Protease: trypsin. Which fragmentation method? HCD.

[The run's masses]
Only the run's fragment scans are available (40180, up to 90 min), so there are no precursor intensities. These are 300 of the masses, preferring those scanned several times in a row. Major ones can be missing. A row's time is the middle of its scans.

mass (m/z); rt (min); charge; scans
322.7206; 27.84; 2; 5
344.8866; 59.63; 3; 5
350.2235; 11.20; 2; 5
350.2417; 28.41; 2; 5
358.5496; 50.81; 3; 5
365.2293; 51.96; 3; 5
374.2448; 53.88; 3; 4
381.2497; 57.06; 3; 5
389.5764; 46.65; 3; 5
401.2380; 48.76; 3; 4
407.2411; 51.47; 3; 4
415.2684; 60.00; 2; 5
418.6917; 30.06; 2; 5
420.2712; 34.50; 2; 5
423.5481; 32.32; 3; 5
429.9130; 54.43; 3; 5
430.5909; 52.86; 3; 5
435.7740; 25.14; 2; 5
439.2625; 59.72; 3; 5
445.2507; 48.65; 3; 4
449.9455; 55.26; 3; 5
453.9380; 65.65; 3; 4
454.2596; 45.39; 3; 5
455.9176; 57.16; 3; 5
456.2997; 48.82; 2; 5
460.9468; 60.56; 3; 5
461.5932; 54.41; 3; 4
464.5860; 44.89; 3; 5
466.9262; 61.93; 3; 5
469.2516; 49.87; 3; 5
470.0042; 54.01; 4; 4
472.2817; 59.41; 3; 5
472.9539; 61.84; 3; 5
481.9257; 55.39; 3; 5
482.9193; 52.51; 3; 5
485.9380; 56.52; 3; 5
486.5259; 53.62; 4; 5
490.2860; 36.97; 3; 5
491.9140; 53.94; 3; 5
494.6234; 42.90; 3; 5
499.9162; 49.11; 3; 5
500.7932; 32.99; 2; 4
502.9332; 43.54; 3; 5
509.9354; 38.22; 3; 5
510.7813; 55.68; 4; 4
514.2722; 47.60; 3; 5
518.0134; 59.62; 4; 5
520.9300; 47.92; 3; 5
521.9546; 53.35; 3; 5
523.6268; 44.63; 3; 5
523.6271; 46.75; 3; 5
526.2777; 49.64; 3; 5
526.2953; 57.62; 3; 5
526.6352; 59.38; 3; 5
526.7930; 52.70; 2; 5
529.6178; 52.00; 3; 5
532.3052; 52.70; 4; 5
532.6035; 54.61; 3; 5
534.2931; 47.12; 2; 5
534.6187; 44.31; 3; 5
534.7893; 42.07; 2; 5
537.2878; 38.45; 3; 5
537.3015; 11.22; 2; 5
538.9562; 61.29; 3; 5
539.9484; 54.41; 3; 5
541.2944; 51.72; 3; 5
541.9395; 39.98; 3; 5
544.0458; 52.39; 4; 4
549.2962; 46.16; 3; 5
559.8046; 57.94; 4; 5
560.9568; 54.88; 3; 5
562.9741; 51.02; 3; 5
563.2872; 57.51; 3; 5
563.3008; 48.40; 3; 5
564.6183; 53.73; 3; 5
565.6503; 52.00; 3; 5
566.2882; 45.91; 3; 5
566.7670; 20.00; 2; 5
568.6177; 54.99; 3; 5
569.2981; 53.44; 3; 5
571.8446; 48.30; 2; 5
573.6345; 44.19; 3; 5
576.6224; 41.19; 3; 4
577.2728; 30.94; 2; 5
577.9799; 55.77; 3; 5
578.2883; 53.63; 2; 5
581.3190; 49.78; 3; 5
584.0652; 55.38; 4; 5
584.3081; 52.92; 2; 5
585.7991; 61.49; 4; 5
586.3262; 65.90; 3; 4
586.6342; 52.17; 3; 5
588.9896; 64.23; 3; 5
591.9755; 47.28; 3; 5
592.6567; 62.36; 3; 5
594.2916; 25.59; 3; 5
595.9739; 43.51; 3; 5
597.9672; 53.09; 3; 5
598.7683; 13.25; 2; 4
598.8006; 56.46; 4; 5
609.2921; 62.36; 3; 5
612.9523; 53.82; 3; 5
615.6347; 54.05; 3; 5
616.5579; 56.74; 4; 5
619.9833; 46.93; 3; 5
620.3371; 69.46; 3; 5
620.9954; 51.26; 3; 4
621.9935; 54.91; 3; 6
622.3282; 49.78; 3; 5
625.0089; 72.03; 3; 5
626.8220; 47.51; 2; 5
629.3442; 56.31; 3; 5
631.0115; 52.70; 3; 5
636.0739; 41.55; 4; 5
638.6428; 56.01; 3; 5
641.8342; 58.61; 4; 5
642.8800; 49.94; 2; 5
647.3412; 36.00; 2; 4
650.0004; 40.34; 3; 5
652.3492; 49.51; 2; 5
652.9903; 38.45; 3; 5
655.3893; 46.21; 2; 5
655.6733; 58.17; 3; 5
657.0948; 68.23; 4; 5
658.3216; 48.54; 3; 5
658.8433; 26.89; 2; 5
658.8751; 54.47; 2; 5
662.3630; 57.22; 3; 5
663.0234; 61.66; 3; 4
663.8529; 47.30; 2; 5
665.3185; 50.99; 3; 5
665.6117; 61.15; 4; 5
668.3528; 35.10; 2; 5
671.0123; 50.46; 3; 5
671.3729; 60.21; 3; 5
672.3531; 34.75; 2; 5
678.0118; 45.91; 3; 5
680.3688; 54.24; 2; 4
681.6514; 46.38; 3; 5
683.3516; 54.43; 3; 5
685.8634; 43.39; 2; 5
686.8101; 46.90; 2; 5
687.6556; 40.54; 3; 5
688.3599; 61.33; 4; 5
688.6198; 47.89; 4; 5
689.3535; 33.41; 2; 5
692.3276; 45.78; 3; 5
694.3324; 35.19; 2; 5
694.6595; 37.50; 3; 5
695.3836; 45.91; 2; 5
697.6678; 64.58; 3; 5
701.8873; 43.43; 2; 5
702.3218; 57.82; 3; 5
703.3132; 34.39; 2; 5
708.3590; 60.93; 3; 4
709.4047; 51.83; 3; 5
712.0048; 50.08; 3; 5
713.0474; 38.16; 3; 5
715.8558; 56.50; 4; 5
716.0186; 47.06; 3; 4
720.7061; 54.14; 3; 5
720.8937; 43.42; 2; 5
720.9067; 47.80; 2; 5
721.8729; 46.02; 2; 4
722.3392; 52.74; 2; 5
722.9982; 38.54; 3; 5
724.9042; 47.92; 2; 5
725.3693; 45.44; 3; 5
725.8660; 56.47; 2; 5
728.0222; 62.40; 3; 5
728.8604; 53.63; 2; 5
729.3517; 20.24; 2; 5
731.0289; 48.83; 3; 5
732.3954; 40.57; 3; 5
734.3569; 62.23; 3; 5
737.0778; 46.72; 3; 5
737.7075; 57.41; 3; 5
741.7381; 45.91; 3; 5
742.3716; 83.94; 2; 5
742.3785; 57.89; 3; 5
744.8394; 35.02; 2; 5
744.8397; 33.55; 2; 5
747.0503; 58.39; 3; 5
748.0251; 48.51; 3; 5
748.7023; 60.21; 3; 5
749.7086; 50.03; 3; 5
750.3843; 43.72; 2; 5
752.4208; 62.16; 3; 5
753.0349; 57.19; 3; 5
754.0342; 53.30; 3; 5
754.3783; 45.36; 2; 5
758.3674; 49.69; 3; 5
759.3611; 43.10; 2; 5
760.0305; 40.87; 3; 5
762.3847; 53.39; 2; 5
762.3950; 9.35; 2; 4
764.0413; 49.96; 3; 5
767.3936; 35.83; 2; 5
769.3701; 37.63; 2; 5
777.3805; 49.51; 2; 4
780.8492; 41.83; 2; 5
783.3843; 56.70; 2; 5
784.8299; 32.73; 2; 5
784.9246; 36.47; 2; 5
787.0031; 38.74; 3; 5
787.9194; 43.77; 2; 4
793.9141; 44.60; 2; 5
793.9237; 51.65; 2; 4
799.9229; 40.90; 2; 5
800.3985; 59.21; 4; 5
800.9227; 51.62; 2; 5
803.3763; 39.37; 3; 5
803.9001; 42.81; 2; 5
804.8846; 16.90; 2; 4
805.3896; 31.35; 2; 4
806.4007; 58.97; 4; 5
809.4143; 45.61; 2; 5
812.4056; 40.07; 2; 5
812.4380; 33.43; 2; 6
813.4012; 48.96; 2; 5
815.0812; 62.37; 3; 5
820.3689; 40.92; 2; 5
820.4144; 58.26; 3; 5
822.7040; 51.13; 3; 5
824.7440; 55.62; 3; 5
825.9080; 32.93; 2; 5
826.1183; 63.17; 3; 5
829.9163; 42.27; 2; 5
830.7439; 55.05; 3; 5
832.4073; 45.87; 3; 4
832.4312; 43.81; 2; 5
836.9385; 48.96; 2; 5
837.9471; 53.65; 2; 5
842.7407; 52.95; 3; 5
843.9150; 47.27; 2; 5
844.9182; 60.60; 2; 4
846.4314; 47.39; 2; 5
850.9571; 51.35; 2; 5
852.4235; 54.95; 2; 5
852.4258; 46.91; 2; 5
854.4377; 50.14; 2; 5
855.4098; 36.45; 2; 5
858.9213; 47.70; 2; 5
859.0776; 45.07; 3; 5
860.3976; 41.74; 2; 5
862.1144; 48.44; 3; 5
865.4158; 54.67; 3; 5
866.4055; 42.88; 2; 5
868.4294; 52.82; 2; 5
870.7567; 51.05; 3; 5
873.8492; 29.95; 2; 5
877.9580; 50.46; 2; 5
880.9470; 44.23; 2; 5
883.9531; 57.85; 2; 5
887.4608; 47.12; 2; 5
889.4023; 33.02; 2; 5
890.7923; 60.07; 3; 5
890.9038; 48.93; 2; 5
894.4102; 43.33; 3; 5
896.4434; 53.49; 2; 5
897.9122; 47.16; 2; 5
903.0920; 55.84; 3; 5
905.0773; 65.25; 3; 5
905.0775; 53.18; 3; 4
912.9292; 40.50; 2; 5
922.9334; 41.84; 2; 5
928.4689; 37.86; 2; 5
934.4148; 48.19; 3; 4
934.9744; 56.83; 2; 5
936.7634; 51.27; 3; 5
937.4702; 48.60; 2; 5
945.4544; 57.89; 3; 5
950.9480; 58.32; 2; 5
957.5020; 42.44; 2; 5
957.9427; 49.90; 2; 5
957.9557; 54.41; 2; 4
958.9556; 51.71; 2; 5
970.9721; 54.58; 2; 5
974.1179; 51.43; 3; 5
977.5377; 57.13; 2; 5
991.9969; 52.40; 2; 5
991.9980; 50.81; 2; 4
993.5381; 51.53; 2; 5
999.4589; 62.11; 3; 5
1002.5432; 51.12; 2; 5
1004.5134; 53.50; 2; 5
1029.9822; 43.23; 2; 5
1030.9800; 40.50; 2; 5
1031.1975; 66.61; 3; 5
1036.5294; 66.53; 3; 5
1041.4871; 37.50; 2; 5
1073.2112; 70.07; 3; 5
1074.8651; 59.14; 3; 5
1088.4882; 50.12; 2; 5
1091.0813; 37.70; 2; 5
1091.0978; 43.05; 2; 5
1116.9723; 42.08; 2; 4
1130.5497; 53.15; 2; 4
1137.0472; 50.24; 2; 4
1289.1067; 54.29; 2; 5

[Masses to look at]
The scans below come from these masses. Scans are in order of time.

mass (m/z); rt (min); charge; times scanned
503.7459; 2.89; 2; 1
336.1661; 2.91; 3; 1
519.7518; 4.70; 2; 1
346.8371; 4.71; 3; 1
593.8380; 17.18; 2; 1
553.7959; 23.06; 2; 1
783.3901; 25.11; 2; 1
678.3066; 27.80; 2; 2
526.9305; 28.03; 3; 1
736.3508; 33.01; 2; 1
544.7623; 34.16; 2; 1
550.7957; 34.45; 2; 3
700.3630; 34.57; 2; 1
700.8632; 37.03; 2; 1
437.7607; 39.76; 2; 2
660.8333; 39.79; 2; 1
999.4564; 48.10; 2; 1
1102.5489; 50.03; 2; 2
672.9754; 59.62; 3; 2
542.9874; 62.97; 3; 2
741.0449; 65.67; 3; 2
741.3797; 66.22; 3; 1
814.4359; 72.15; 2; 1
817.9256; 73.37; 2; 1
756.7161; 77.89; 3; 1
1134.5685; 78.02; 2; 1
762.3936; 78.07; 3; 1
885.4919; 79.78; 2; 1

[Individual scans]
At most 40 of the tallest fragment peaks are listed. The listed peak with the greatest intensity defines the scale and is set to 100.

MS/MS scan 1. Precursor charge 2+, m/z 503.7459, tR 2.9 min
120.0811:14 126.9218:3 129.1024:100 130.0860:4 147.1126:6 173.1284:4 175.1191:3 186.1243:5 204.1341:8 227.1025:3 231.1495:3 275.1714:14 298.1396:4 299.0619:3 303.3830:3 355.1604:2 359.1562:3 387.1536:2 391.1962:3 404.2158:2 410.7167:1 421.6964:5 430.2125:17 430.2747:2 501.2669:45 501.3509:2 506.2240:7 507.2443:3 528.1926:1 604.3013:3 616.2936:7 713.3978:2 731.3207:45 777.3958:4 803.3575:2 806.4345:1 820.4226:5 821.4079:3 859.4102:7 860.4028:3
Assigned peaks: imm F (120.0811), y1-H2O (129.1024), y1-NH3 (130.0860), y1 (147.1126), y2-H2O (186.1243), y2 (204.1341), PE internal (227.1025), y3 (275.1714), PEA internal (298.1396), PEAG internal (355.1604), KDD internal (359.1562), b3 (391.1962), y4 (404.2158), y8-NH3++ (421.6964), y8++ (430.2125), y5 (501.2669), b4 (506.2240), y6 (616.2936), y7 (731.3207), b7 (803.3575), y8 (859.4102)
Candidate: FKDDPEAGK
Probability correct: 0.99

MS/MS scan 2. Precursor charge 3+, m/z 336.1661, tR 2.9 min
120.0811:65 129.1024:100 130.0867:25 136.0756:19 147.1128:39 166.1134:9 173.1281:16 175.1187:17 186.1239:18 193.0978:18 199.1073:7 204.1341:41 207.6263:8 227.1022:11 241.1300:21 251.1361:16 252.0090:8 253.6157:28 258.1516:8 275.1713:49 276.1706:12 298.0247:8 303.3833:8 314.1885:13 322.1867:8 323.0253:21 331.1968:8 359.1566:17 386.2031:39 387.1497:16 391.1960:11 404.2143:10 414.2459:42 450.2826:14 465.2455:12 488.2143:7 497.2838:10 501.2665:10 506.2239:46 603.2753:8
The same neutral mass as scan 1, in a different charge state and at about the same time. The peaks in common include that scan's b3, b4, y1, y2, y3, y4 and y5.
Assigned peaks: imm F (120.0811), y1-H2O (129.1024), y1-NH3 (130.0867), y1 (147.1128), y2-H2O (186.1239), PE-CO internal (199.1073), y2 (204.1341), PE internal (227.1022), y5++ (251.1361), b4++ (253.6157), y3 (275.1713), b2 (276.1706), KDD internal (359.1566), y4-H2O (386.2031), b3 (391.1960), y4 (404.2143), b4-H2O (488.2143), y5 (501.2665), b4 (506.2239), b5 (603.2753)
Candidate: FKDDPEAGK
Probability correct: 0.99

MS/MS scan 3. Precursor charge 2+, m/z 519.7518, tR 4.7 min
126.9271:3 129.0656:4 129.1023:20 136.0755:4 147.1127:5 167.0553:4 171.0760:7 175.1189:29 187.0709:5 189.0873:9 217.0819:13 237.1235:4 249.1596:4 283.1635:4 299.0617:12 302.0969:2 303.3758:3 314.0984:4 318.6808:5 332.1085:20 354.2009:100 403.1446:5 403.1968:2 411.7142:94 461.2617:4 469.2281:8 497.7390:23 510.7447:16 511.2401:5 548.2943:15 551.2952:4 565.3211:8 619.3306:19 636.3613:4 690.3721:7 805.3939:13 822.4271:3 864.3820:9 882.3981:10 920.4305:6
Assigned peaks: y1 (175.1189), DA internal (187.0709), a2 (189.0873), b2 (217.0819), y4++ (283.1635), DDA internal (302.0969), b3-H2O (314.0984), y5++ (318.6808), b3 (332.1085), y6++ (354.2009), b4 (403.1446), y7-NH3++ (403.1968), y7++ (411.7142), y3-NH3 (461.2617), y8++ (469.2281), prec-H2O++ (510.7447), prec-NH3++ (511.2401), y4-NH3 (548.2943), y4 (565.3211), y5-NH3 (619.3306), y5 (636.3613), y6-NH3 (690.3721), y7-NH3 (805.3939), y7 (822.4271), b8 (864.3820), y8-NH3 (920.4305)
Candidate: TDDAASFRR
Probability correct: 0.99

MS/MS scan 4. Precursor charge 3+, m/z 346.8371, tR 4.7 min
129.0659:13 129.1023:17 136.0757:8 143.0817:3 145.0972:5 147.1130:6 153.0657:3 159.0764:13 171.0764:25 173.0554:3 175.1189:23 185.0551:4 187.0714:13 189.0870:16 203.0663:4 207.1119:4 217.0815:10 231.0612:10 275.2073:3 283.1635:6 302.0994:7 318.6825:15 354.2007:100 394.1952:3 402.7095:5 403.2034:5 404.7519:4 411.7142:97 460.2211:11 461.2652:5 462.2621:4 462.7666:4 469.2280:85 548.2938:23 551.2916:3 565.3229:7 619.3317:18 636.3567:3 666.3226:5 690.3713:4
The same neutral mass as scan 3, in a different charge state and at about the same time. The peaks in common include that scan's y1, y4, y4++, y5, y5++, y6++, y7++ and y8++.
Assigned peaks: AA internal (143.0817), AS internal (159.0764), y1 (175.1189), DA internal (187.0714), a2 (189.0870), DD-CO internal (203.0663), b2 (217.0815), DD internal (231.0612), y4++ (283.1635), DDA internal (302.0994), y5++ (318.6825), y6++ (354.2007), y7-H2O++ (402.7095), y7-NH3++ (403.2034), y7++ (411.7142), y8-H2O++ (460.2211), y3-NH3 (461.2652), y8++ (469.2280), y4-NH3 (548.2938), y4 (565.3229), y5-NH3 (619.3317), y5 (636.3567), y6-NH3 (690.3713)
Candidate: TDDAASFRR
Probability correct: 0.99

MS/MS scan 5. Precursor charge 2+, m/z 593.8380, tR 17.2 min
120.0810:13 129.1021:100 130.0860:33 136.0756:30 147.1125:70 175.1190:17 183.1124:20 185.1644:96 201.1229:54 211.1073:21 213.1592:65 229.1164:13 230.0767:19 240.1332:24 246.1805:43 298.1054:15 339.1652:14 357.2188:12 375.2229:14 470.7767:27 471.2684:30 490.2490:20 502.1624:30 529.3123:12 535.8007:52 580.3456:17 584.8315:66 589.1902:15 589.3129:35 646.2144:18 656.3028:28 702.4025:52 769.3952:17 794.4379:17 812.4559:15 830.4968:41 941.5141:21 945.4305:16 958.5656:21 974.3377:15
Assigned peaks: y1-H2O (129.1021), y1-NH3 (130.0860), y1 (147.1125), IV-CO internal (185.1644), a2 (201.1229), b2-H2O (211.1073), IV internal (213.1592), b2 (229.1164), y2 (246.1805), b3-H2O (339.1652), y3 (375.2229), y8-H2O++ (470.7767), y8-NH3++ (471.2684), y4 (490.2490), y9++ (529.3123), b5-H2O (580.3456), prec-H2O++ (584.8315), y5 (589.3129), y6 (702.4025), b7-H2O (794.4379), b7 (812.4559), y7 (830.4968)
Candidate: EVQKIVDEVK
Probability correct: 0.99

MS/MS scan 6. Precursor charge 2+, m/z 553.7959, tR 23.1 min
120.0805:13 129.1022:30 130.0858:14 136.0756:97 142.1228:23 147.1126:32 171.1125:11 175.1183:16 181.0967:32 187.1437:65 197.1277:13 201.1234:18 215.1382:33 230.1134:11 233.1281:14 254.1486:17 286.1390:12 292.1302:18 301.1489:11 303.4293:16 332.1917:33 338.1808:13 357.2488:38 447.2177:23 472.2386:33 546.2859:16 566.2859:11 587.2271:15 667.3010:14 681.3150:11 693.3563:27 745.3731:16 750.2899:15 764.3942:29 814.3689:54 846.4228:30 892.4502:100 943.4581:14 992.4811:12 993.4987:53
Assigned peaks: imm F (120.0805), y1-H2O (129.1022), y1-NH3 (130.0858), y1 (147.1126), a2 (187.1437), b2-H2O (197.1277), b2 (215.1382), TGA internal (230.1134), b3-H2O (254.1486), TGAA internal (301.1489), y3 (332.1917), y4 (447.2177), y5 (546.2859), y6 (693.3563), y7 (764.3942), y9 (892.4502), b10-NH3 (943.4581), y10 (993.4987)
Candidate: ITGAAFVDGQK
Probability correct: 0.99

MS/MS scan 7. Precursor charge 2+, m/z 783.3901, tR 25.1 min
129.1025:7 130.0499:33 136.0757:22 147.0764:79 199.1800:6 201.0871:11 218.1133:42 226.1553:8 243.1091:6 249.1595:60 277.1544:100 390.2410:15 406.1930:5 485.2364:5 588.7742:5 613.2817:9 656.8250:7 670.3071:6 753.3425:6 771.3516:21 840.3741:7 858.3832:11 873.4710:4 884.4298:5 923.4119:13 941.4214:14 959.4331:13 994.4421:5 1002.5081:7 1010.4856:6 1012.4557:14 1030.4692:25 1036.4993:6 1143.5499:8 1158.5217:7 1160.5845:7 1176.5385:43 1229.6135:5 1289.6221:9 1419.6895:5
Assigned peaks: y1-NH3 (130.0499), imm Y (136.0757), y1 (147.0764), y2-NH3 (201.0871), y2 (218.1133), PK internal (226.1553), a2 (249.1595), b2 (277.1544), b3 (390.2410), y4 (406.1930), y11++ (588.7742), PKEEE internal (613.2817), PKEEEG internal (670.3071), b7 (873.4710), b8 (1002.5081), b10-NH3 (1143.5499), y11-H2O (1158.5217), b10 (1160.5845), y11 (1176.5385), b11-H2O (1229.6135), y12 (1289.6221), b13 (1419.6895)
Candidate: YLLPKEEEGTSTAQ
Probability correct: 0.99

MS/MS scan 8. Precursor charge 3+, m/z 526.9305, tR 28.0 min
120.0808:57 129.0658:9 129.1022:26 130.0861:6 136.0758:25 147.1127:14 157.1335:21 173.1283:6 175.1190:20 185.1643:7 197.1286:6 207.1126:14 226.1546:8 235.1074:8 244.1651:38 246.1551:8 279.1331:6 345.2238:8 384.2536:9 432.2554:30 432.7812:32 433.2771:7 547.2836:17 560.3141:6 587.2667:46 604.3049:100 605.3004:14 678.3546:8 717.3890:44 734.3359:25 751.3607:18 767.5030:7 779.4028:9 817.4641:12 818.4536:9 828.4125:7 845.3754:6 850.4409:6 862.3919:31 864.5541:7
Assigned peaks: imm F (120.0808), y1 (175.1190), y2 (246.1551), y3 (345.2238), y4 (432.2554), y5 (547.2836), b5 (587.2667), y6 (604.3049), y7 (717.3890), b6 (734.3359), b7-NH3 (845.3754), b7 (862.3919)
Candidate: KVEDDFQIGDSVAR
Probability correct: 0.99

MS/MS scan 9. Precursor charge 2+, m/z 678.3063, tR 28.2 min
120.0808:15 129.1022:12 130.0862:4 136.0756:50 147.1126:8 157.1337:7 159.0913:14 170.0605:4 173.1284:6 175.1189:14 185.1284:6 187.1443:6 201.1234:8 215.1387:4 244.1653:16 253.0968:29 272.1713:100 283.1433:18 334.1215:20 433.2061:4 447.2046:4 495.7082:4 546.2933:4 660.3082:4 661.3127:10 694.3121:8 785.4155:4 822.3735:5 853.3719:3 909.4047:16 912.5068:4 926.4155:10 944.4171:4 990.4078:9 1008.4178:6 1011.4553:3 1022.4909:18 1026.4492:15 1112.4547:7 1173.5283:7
Assigned peaks: imm Y (136.0756), imm W (159.0913), IS-CO internal (173.1284), y1 (175.1189), IS internal (201.1234), y2 (272.1713), b2 (334.1215), b3 (447.2046), y6 (694.3121), y7 (822.3735), y8 (909.4047), y9 (1022.4909)
Candidate: WM[Oxidation]ISQGYSDPR
Probability correct: 0.99

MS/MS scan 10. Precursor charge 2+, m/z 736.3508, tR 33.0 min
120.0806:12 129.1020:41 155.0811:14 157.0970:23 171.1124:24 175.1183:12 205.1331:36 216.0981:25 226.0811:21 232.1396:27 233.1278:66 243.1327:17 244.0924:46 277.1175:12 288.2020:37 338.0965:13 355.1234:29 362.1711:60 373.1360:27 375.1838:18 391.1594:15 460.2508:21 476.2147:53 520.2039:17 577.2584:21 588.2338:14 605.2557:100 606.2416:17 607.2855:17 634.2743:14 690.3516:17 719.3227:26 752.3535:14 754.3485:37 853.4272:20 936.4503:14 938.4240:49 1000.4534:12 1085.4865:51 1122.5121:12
Assigned peaks: imm F (120.0806), b2 (171.1124), y1 (175.1183), y2 (232.1396), y4 (460.2508), y6 (752.3535), y8 (938.4240), y9 (1085.4865)
Candidate: VASQFGEEYLDGR with an M+1 precursor
Probability correct: 0.85
Lower-ranked matches: VASQFDAEYLDGR with an M+1 precursor (confidence 0.15)

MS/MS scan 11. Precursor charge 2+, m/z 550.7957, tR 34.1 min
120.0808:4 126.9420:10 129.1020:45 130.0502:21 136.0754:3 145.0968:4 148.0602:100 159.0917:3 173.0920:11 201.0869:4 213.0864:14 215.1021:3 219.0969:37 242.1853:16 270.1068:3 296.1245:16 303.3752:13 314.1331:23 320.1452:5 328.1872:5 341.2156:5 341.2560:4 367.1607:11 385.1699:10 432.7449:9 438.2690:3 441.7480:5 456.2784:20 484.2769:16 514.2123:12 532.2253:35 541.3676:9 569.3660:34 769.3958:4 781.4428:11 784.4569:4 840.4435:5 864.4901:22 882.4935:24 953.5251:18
Assigned peaks: y1-H2O (130.0502), TA-CO internal (145.0968), y1 (148.0602), TA internal (173.0920), y2-H2O (201.0869), PD internal (213.0864), VD internal (215.1021), y2 (219.0969), b2 (242.1853), PDT-H2O internal (296.1245), PDT internal (314.1331), y3 (320.1452), VDL internal (328.1872), b3 (341.2560), PDTA internal (385.1699), b8-H2O++ (432.7449), b4-H2O (438.2690), b8++ (441.7480), b4 (456.2784), y5-H2O (514.2123), y5 (532.2253), a5 (541.3676), b5 (569.3660), b7 (781.4428), b8-H2O (864.4901), b8 (882.4935), b9 (953.5251)
Candidate: LKVDLPDTAE
Probability correct: 0.99

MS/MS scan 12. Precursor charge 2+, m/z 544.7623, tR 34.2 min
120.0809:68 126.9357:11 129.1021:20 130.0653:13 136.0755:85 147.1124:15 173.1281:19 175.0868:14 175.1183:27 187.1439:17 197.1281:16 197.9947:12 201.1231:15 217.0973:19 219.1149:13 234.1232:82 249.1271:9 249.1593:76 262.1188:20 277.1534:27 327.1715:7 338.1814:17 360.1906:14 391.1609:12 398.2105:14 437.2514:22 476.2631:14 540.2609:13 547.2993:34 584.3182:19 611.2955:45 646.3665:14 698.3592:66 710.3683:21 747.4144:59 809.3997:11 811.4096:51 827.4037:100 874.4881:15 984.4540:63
Assigned peaks: imm F (120.0809), imm Y (136.0755), y1 (175.1183), a2 (234.1232), b2 (262.1188), y2 (338.1814), b3 (391.1609), y3 (437.2514), y4 (584.3182), y5 (698.3592), y6-H2O (809.3997), y6 (827.4037)
Candidate: NFENFVYR
Probability correct: 0.99

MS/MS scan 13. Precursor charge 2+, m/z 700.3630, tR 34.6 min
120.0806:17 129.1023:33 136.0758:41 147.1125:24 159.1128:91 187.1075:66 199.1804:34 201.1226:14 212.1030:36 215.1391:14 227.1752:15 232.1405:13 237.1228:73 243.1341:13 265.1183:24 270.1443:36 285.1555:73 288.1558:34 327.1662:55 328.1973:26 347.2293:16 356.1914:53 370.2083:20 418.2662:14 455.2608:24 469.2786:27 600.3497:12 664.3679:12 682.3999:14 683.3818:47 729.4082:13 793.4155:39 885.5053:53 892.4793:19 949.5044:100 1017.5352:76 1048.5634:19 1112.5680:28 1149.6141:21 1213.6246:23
Assigned peaks: y1-H2O (129.1023), imm Y (136.0758), y1 (147.1125), a2 (159.1128), b2 (187.1075), b3-H2O (270.1443), b3 (288.1558), y3 (347.2293), y4 (418.2662), y6 (664.3679), y7 (793.4155), y9-CH4SO (885.5053), y8 (892.4793), y9 (949.5044), y10-CH4SO (1048.5634), y10 (1112.5680), y11-CH4SO (1149.6141), y11 (1213.6246)
Candidate: SVTYGVEM[Oxidation]VASLK
Probability correct: 0.99

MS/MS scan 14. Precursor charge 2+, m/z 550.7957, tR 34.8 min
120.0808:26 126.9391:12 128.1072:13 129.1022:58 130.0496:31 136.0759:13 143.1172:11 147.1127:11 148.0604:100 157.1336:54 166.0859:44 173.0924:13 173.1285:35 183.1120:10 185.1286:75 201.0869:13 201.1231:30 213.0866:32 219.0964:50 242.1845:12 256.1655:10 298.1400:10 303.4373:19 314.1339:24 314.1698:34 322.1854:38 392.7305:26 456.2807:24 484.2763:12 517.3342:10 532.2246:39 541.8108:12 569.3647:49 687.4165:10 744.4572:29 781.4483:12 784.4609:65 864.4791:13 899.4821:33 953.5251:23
Same precursor as scan 11. Shared peaks include that scan's b2, b4, b5, b7, b9, y1, y2 and y5.
Assigned peaks: y1-H2O (130.0496), y1 (148.0604), y2-H2O (201.0869), y2 (219.0964), b2 (242.1845), PDT internal (314.1339), b4 (456.2807), y5 (532.2246), b5 (569.3647), b7 (781.4483), b8-H2O (864.4791), b9 (953.5251)
Candidate: LKVDLPDTAE
Probability correct: 0.99

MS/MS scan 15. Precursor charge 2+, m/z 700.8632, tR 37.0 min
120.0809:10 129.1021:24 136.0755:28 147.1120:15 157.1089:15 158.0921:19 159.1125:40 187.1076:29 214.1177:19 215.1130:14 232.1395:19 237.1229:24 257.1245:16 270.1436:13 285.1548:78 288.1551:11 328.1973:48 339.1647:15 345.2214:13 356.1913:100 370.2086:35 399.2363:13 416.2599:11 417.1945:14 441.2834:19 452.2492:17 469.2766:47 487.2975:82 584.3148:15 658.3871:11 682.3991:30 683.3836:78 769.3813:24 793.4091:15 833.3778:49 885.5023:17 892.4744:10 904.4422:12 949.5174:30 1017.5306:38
Assigned peaks: y1-H2O (129.1021), imm Y (136.0755), y1 (147.1120), a2 (159.1125), b2 (187.1076), b3-H2O (270.1436), b3 (288.1551), y7 (793.4091), y9-CH4SO (885.5023), y8 (892.4744)
Candidate: SVTYGVEM[Oxidation]VASLK with an M+1 precursor
Probability correct: 0.90

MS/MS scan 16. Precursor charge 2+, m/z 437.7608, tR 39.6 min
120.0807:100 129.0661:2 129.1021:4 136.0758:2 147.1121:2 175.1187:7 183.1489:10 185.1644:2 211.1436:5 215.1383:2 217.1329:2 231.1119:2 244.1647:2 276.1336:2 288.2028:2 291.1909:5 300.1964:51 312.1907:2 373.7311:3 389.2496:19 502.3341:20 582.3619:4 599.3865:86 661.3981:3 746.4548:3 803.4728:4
Assigned peaks: imm F (120.0807), b2 (129.0661), y1 (175.1187), PL-CO internal (183.1489), PL internal (211.1436), LT internal (215.1383), b3 (276.1336), y2 (288.2028), y5-H2O++ (291.1909), y5++ (300.1964), PLT internal (312.1907), y6++ (373.7311), y3 (389.2496), y4 (502.3341), y5-NH3 (582.3619), y5 (599.3865), y6 (746.4548), y7 (803.4728)
Candidate: AGFPLTLR
Probability correct: 0.98

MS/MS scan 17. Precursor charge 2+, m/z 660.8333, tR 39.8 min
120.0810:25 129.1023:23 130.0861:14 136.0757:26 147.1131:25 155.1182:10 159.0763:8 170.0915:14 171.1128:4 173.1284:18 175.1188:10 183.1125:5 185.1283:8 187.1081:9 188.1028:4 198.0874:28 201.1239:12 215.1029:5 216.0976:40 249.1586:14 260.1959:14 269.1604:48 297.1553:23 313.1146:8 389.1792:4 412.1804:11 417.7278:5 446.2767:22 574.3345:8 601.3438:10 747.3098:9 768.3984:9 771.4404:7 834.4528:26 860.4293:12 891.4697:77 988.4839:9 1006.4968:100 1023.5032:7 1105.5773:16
Assigned peaks: y1-H2O (129.1023), y1-NH3 (130.0861), imm Y (136.0757), y1 (147.1131), GT internal (159.0763), TV-CO internal (173.1284), TV-H2O internal (183.1125), VD-CO internal (187.1081), a3 (188.1028), b3-H2O (198.0874), TV internal (201.1239), VD internal (215.1029), b3 (216.0976), y2 (260.1959), b4-H2O (297.1553), PYQ internal (389.1792), b5-H2O (412.1804), y6++ (417.7278), y3 (446.2767), y4 (574.3345), y6 (834.4528), y7 (891.4697), y8-H2O (988.4839), y8 (1006.4968), y9 (1105.5773)
Candidate: GGTVDGPYQWLK
Probability correct: 0.99

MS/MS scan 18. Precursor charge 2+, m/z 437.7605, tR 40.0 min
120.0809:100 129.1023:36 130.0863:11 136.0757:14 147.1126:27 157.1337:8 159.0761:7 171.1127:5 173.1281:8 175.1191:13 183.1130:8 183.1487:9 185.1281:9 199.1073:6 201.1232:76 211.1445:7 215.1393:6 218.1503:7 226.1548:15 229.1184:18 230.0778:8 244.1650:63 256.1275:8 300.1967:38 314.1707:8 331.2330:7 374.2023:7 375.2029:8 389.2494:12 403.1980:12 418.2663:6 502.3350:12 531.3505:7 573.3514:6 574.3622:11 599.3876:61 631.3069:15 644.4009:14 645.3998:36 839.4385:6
Same precursor as scan 16 and at about the same time. Recurring here: that scan's y1, y3, y4, y5 and y5++.
Assigned peaks: imm F (120.0809), y1 (175.1191), y5++ (300.1967), y3 (389.2494), y4 (502.3350), y5 (599.3876)
Candidate: AGFPLTLR
Probability correct: 0.80

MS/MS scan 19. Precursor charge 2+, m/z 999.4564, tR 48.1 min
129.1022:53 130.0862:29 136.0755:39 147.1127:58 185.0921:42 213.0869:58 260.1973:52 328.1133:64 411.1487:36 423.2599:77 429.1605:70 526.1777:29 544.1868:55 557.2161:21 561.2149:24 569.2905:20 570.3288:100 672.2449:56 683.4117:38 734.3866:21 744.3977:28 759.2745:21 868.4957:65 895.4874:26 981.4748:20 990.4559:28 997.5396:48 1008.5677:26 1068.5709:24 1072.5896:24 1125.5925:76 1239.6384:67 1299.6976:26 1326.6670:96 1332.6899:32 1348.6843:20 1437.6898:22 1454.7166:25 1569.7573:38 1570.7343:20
Assigned peaks: y1-H2O (129.1022), y1-NH3 (130.0862), imm Y (136.0755), y1 (147.1127), a2 (185.0921), b2 (213.0869), y2 (260.1973), b3 (328.1133), b4-H2O (411.1487), y3 (423.2599), b4 (429.1605), b5-H2O (526.1777), b5 (544.1868), PDTDQ internal (557.2161), y4 (570.3288), b6 (672.2449), y5 (683.4117), b7 (759.2745), y7 (868.4957), prec-H2O++ (990.4559), y8 (997.5396), y9 (1068.5709), y10 (1125.5925), y11 (1239.6384), y12 (1326.6670), y13-NH3 (1437.6898), y13 (1454.7166), y14 (1569.7573)
Candidate: DPDTDQSNGAEGQIFYLK
Probability correct: 0.99

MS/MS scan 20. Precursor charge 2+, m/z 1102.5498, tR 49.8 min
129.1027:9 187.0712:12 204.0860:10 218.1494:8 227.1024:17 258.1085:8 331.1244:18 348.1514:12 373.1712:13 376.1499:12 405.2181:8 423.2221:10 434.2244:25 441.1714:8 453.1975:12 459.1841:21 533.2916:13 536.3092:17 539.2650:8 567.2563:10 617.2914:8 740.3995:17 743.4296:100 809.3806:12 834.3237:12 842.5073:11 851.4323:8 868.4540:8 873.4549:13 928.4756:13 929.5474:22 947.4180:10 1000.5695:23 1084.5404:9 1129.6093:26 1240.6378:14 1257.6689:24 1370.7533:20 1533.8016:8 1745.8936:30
Assigned peaks: y1-H2O (129.1027), GE internal (187.0712), y2 (218.1494), EQ internal (258.1085), b4 (331.1244), PDY internal (376.1499), y4 (434.2244), b5-H2O (441.1714), b5 (459.1841), y5 (533.2916), PDYLQ internal (617.2914), y7 (743.4296), b8 (834.3237), y8 (842.5073), y16++ (873.4549), y17-H2O++ (928.4756), b9 (947.4180), y10 (1000.5695), y11 (1129.6093), y12-NH3 (1240.6378), y12 (1257.6689), y13 (1370.7533), y14 (1533.8016), y16 (1745.8936)
Candidate: SGGEQPDYLQEASVPIVSEAK
Probability correct: 0.90

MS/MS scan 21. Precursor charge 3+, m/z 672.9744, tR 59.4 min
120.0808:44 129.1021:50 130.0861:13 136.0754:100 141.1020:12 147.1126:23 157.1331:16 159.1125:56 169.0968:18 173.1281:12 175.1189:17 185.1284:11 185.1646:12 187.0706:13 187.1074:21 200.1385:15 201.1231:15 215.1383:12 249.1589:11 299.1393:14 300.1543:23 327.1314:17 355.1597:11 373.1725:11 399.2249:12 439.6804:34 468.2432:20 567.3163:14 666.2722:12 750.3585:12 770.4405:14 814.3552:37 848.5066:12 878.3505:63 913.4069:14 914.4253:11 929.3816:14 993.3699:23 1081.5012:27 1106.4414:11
Assigned peaks: y1-H2O (129.1021), y1-NH3 (130.0861), imm Y (136.0754), y1 (147.1126), AL-CO internal (157.1331), a2 (159.1125), b2-H2O (169.0968), AL internal (185.1284), DA internal (187.0706), b2 (187.1074), YY-CO internal (299.1393), DAL internal (300.1543), YY internal (327.1314), b4-H2O (355.1597), b4 (373.1725), VDAL internal (399.2249), y7++ (439.6804), b5-H2O (468.2432), b6-H2O (567.3163), y5 (666.2722), y13-NH3++ (814.3552), y7 (878.3505), y8-CH4SO (929.3816), y8 (993.3699)
Candidate: SVDALVYYIDPDNEEM[Oxidation]K
Probability correct: 0.90

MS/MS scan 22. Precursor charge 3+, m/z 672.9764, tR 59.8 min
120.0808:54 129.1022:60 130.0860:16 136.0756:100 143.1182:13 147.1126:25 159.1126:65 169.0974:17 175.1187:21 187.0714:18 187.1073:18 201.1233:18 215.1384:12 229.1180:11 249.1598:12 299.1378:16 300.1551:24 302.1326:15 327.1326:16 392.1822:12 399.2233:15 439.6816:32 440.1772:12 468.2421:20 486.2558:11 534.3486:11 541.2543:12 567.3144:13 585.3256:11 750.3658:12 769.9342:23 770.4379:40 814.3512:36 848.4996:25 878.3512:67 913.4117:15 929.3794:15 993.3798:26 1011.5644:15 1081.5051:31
Same precursor as scan 21 and at about the same time. Shared peaks include scan 21's b2, y1, y7, y7++ and y8.
Assigned peaks: y1-H2O (129.1022), y1-NH3 (130.0860), imm Y (136.0756), y1 (147.1126), a2 (159.1126), b2-H2O (169.0974), DA internal (187.0714), b2 (187.1073), ID-CO internal (201.1233), ID internal (229.1180), YY-CO internal (299.1378), DAL internal (300.1551), b3 (302.1326), YY internal (327.1326), YID internal (392.1822), VDAL internal (399.2233), y7++ (439.6816), b5-H2O (468.2421), b5 (486.2558), b6-H2O (567.3144), b6 (585.3256), y13-NH3++ (814.3512), y7 (878.3512), y8-CH4SO (929.3794), y8 (993.3798)
Candidate: SVDALVYYIDPDNEEM[Oxidation]K
Probability correct: 0.90

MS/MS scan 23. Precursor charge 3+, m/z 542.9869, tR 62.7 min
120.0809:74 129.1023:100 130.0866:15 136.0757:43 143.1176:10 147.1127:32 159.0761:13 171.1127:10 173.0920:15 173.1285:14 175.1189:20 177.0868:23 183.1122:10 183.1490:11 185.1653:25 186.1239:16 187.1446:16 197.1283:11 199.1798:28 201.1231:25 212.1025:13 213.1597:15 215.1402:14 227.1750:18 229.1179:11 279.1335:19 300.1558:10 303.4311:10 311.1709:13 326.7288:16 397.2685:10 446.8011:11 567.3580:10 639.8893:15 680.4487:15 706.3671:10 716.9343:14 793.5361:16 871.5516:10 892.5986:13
Assigned peaks: b2++ (129.1023), y2-H2O (159.0761), y2 (177.0868), PNV internal (311.1709), b7++ (397.2685), b8++ (446.8011), b5 (567.3580), b12++ (639.8893), b6 (680.4487), b14-H2O++ (716.9343), b7 (793.5361), b8 (892.5986)
Candidate: KKPNVLLVLTDGATAS
Probability correct: 0.90

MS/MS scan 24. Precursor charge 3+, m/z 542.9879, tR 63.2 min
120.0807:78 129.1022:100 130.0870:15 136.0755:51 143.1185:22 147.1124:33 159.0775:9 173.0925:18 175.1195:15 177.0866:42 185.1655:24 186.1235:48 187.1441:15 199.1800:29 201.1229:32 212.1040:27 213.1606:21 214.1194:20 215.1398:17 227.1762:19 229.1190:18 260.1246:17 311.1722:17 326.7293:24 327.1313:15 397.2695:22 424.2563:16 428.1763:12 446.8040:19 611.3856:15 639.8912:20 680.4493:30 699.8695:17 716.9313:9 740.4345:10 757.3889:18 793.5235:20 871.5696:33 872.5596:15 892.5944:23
Same precursor as scan 23 and at about the same time. Recurring here: that scan's b2++, b6, b7, b7++, b8, b8++, b12++ and y2.
Assigned peaks: b2++ (129.1022), y2-H2O (159.0775), y2 (177.0866), y3-H2O (260.1246), PNV internal (311.1722), b7++ (397.2695), PNVL internal (424.2563), b8++ (446.8040), b11++ (611.3856), b12++ (639.8912), b6 (680.4493), b14-H2O++ (716.9313), b7 (793.5235), b8 (892.5944)
Candidate: KKPNVLLVLTDGATAS
Probability correct: 0.90

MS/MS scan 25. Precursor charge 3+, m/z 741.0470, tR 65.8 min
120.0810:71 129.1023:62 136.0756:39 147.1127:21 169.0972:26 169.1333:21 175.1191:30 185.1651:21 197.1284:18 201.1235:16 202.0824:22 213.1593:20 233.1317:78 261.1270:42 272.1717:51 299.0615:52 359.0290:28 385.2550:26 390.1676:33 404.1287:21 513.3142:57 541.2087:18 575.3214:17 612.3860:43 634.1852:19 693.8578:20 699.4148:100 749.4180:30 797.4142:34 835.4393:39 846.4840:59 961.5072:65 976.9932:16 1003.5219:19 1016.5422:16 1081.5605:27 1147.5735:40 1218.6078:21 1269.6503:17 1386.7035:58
Assigned peaks: imm F (120.0810), PA internal (169.0972), y1 (175.1191), b2-CH4SO (197.1284), a2 (233.1317), b2 (261.1270), y2 (272.1717), y3 (385.2550), b3 (390.1676), y4 (513.3142), y5 (612.3860), y13++ (693.8578), y6 (699.4148), b7 (835.4393), y7 (846.4840), y8 (961.5072), b9 (1003.5219), y10 (1147.5735), y11 (1218.6078), y13 (1386.7035)
Candidate: M[Oxidation]LEGFKIPAAGEDFSVQLPR
Probability correct: 0.99

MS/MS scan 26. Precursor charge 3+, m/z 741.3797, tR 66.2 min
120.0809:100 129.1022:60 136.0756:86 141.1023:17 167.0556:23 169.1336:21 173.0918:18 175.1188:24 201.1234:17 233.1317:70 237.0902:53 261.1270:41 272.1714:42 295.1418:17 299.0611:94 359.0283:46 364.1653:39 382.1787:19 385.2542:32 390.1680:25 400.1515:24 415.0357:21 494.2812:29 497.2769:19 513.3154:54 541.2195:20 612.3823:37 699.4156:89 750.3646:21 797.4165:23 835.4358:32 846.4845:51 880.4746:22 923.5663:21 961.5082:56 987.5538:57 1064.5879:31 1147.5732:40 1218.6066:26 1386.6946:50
Assigned peaks: imm F (120.0809), y1 (175.1188), a2 (233.1317), b2 (261.1270), y2 (272.1714), y3 (385.2542), b3 (390.1680), y4 (513.3154), y5 (612.3823), y6 (699.4156), b7 (835.4358), y7 (846.4845), y8 (961.5082), y10 (1147.5732), y11 (1218.6066), y13 (1386.6946)
Candidate: M[Oxidation]LEGFKIPAAGEDFSVQLPR with an M+1 precursor
Probability correct: 0.99

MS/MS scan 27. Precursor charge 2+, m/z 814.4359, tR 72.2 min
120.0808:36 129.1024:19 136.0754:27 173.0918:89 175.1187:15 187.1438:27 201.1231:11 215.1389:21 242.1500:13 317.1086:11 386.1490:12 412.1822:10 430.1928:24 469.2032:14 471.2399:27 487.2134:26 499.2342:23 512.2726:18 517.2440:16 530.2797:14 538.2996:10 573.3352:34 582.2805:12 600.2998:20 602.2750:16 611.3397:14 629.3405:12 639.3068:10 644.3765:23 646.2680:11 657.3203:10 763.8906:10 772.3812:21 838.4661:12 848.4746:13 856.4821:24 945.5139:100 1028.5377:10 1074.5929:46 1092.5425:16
Assigned peaks: y2 (173.0918), a2 (187.1438), b2 (215.1389), GGSD internal (317.1086), b5-H2O (512.2726), b5 (530.2797), y7 (602.2750), b6-H2O (611.3397), b6 (629.3405), y9 (772.3812), b8-H2O (838.4661), b8 (856.4821)
Candidate: TITDVVNIGIGGSDLGP
Probability correct: 0.85

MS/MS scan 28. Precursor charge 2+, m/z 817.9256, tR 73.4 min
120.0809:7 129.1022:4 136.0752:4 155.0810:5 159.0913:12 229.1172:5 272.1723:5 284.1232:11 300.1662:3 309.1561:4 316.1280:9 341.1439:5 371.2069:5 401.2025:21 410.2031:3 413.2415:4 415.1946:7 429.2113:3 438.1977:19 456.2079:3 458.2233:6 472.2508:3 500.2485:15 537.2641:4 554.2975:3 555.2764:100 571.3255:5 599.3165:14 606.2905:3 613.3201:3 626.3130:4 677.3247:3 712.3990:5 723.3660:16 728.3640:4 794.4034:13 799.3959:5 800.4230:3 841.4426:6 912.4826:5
Assigned peaks: PG internal (155.0810), imm W (159.0913), y2-H2O (229.1172), PGE internal (284.1232), PGPG internal (309.1561), WE internal (316.1280), GPGE internal (341.1439), b3 (371.2069), y4 (401.2025), VIEA internal (413.2415), WEV internal (415.1946), LWE internal (429.2113), PGPGE internal (438.1977), y5 (458.2233), a4 (472.2508), b4 (500.2485), y6-H2O (537.2641), y6 (555.2764), a5 (571.3255), b5 (599.3165), y7 (626.3130), b6 (712.3990), y8 (723.3660), y9 (794.4034), b7 (841.4426), b8 (912.4826)
Candidate: ALWEVIEAPAPGPGEV
Probability correct: 0.99

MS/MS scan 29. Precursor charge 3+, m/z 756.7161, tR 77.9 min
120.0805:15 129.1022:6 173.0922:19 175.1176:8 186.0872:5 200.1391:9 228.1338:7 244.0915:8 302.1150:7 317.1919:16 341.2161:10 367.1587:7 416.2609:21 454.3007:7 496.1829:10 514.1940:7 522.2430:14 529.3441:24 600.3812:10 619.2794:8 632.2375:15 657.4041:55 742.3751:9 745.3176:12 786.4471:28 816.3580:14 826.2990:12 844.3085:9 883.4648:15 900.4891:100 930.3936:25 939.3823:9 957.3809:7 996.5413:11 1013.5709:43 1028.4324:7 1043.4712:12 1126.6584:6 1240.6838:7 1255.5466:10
Assigned peaks: y1 (175.1176), AN internal (186.0872), NL-CO internal (200.1391), NL internal (228.1338), NE internal (244.0915), PGM[Oxidation] internal (302.1150), y3 (317.1919), NLL internal (341.2161), b4 (367.1587), y4 (416.2609), b5-H2O (496.1829), b5 (514.1940), y5 (529.3441), y6 (600.3812), y7 (657.4041), y8 (786.4471), b9-H2O (826.2990), b9 (844.3085), y9-NH3 (883.4648), y9 (900.4891), b10-H2O (939.3823), b10 (957.3809), y10-NH3 (996.5413), y10 (1013.5709), b11 (1028.4324), y11 (1126.6584), y12 (1240.6838), b13 (1255.5466)
Candidate: [Gln->pyro-Glu]-QTPGM[Oxidation]SGADLANLLNEGAIVAAR
Probability correct: 0.99

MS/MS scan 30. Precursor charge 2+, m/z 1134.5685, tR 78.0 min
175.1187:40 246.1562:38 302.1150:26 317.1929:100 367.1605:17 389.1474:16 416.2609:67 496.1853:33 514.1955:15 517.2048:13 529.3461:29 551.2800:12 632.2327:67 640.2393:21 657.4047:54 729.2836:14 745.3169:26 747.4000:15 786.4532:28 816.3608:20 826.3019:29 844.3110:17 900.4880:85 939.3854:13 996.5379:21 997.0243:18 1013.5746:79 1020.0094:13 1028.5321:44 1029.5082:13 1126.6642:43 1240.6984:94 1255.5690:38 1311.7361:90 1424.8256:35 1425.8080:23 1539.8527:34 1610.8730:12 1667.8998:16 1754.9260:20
The same neutral mass as scan 29, in a different charge state and at about the same time. The peaks in common include scan 29's y4, y5, y7, y8, y9, y10, y11 and y12.
Assigned peaks: y1 (175.1187), y2 (246.1562), PGM[Oxidation] internal (302.1150), y3 (317.1929), b4 (367.1605), PGM[Oxidation]S internal (389.1474), y4 (416.2609), b5-H2O (496.1853), b5 (514.1955), PGM[Oxidation]SGA internal (517.2048), y5 (529.3461), b7-H2O (640.2393), y7 (657.4047), b8 (729.2836), y8 (786.4532), b9-H2O (826.3019), b9 (844.3110), y9 (900.4880), b10-H2O (939.3854), y10-NH3 (996.5379), y10 (1013.5746), y21-NH3++ (1020.0094), y21++ (1028.5321), y11 (1126.6642), y12 (1240.6984), b13 (1255.5690), y13 (1311.7361), y14 (1424.8256), y15 (1539.8527), y16 (1610.8730), y17 (1667.8998), y18 (1754.9260)
Candidate: [Gln->pyro-Glu]-QTPGM[Oxidation]SGADLANLLNEGAIVAAR
Probability correct: 0.99

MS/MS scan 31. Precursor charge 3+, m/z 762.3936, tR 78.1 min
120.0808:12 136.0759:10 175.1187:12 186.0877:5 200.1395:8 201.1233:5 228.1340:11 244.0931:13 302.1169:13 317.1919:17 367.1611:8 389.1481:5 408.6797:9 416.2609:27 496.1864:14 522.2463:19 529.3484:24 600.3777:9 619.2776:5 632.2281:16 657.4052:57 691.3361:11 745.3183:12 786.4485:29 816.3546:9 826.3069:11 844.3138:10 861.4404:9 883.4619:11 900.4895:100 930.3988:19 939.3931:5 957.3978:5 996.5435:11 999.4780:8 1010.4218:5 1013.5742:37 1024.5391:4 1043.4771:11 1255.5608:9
Against scan 29, the neutral mass is about 17.03 Da heavier. Recurring here: scan 29's y3, y4, y5, y6, y7, y8, y9 and y10.
Assigned peaks: y1 (175.1187), AN internal (186.0877), NL-CO internal (200.1395), NL internal (228.1340), NE internal (244.0931), PGM[Oxidation] internal (302.1169), y3 (317.1919), b4-NH3 (367.1611), PGM[Oxidation]S internal (389.1481), y4 (416.2609), y5 (529.3484), y6 (600.3777), y7 (657.4052), y8 (786.4485), b9-NH3 (844.3138), y9-NH3 (883.4619), y9 (900.4895), b10-NH3 (957.3978), y10-NH3 (996.5435), y10 (1013.5742), b13-NH3 (1255.5608)
Candidate: QTPGM[Oxidation]SGADLANLLNEGAIVAAR
Probability correct: 0.90

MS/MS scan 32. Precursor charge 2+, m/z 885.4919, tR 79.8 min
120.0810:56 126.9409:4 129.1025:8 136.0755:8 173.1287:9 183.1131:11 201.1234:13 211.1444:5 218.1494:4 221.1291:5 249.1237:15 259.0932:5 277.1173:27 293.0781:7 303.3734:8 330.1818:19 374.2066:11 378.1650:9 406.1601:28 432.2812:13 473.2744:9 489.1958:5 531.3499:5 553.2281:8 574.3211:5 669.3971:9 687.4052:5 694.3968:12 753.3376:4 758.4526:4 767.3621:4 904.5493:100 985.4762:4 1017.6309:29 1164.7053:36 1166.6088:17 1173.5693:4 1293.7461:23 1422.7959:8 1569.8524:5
Assigned peaks: imm F (120.0810), y1-H2O (129.1025), imm Y (136.0755), a2 (173.1287), b2-H2O (183.1131), b2 (201.1234), LP internal (211.1444), y2 (218.1494), TF-CO internal (221.1291), TF internal (249.1237), EE internal (259.0932), FE internal (277.1173), b3-H2O (330.1818), PIY internal (374.2066), TFE internal (378.1650), FEE internal (406.1601), y4 (432.2812), PIYV internal (473.2744), y5 (531.3499), FEEF internal (553.2281), PIYVT internal (574.3211), PIYVTL internal (687.4052), b6 (753.3376), y8 (904.5493), y9 (1017.6309), y10 (1164.7053), y11 (1293.7461), y12 (1422.7959), y13 (1569.8524)
Candidate: VTFEEFLPIYVTLAK
Probability correct: 0.99

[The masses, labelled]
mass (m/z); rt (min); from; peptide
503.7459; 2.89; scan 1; FKDDPEAGK
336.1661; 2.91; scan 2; FKDDPEAGK
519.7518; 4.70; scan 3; TDDAASFRR
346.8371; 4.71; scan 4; TDDAASFRR
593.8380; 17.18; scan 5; EVQKIVDEVK
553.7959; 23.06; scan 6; ITGAAFVDGQK
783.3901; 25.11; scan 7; YLLPKEEEGTSTAQ
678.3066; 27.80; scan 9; WM[Oxidation]ISQGYSDPR
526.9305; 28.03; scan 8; KVEDDFQIGDSVAR
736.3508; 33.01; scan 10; VASQFGEEYLDGR with an M+1 precursor
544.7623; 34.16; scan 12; NFENFVYR
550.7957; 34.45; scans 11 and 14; LKVDLPDTAE
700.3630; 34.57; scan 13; SVTYGVEM[Oxidation]VASLK
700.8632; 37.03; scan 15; SVTYGVEM[Oxidation]VASLK with an M+1 precursor
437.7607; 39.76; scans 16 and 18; AGFPLTLR
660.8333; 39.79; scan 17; GGTVDGPYQWLK
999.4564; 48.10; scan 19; DPDTDQSNGAEGQIFYLK
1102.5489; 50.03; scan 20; SGGEQPDYLQEASVPIVSEAK
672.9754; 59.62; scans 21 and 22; SVDALVYYIDPDNEEM[Oxidation]K
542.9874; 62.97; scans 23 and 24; KKPNVLLVLTDGATAS
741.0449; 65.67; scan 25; M[Oxidation]LEGFKIPAAGEDFSVQLPR
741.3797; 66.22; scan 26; M[Oxidation]LEGFKIPAAGEDFSVQLPR with an M+1 precursor
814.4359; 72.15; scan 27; TITDVVNIGIGGSDLGP
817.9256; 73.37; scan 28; ALWEVIEAPAPGPGEV
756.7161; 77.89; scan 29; [Gln->pyro-Glu]-QTPGM[Oxidation]SGADLANLLNEGAIVAAR
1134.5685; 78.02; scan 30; [Gln->pyro-Glu]-QTPGM[Oxidation]SGADLANLLNEGAIVAAR
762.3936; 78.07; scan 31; QTPGM[Oxidation]SGADLANLLNEGAIVAAR
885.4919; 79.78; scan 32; VTFEEFLPIYVTLAK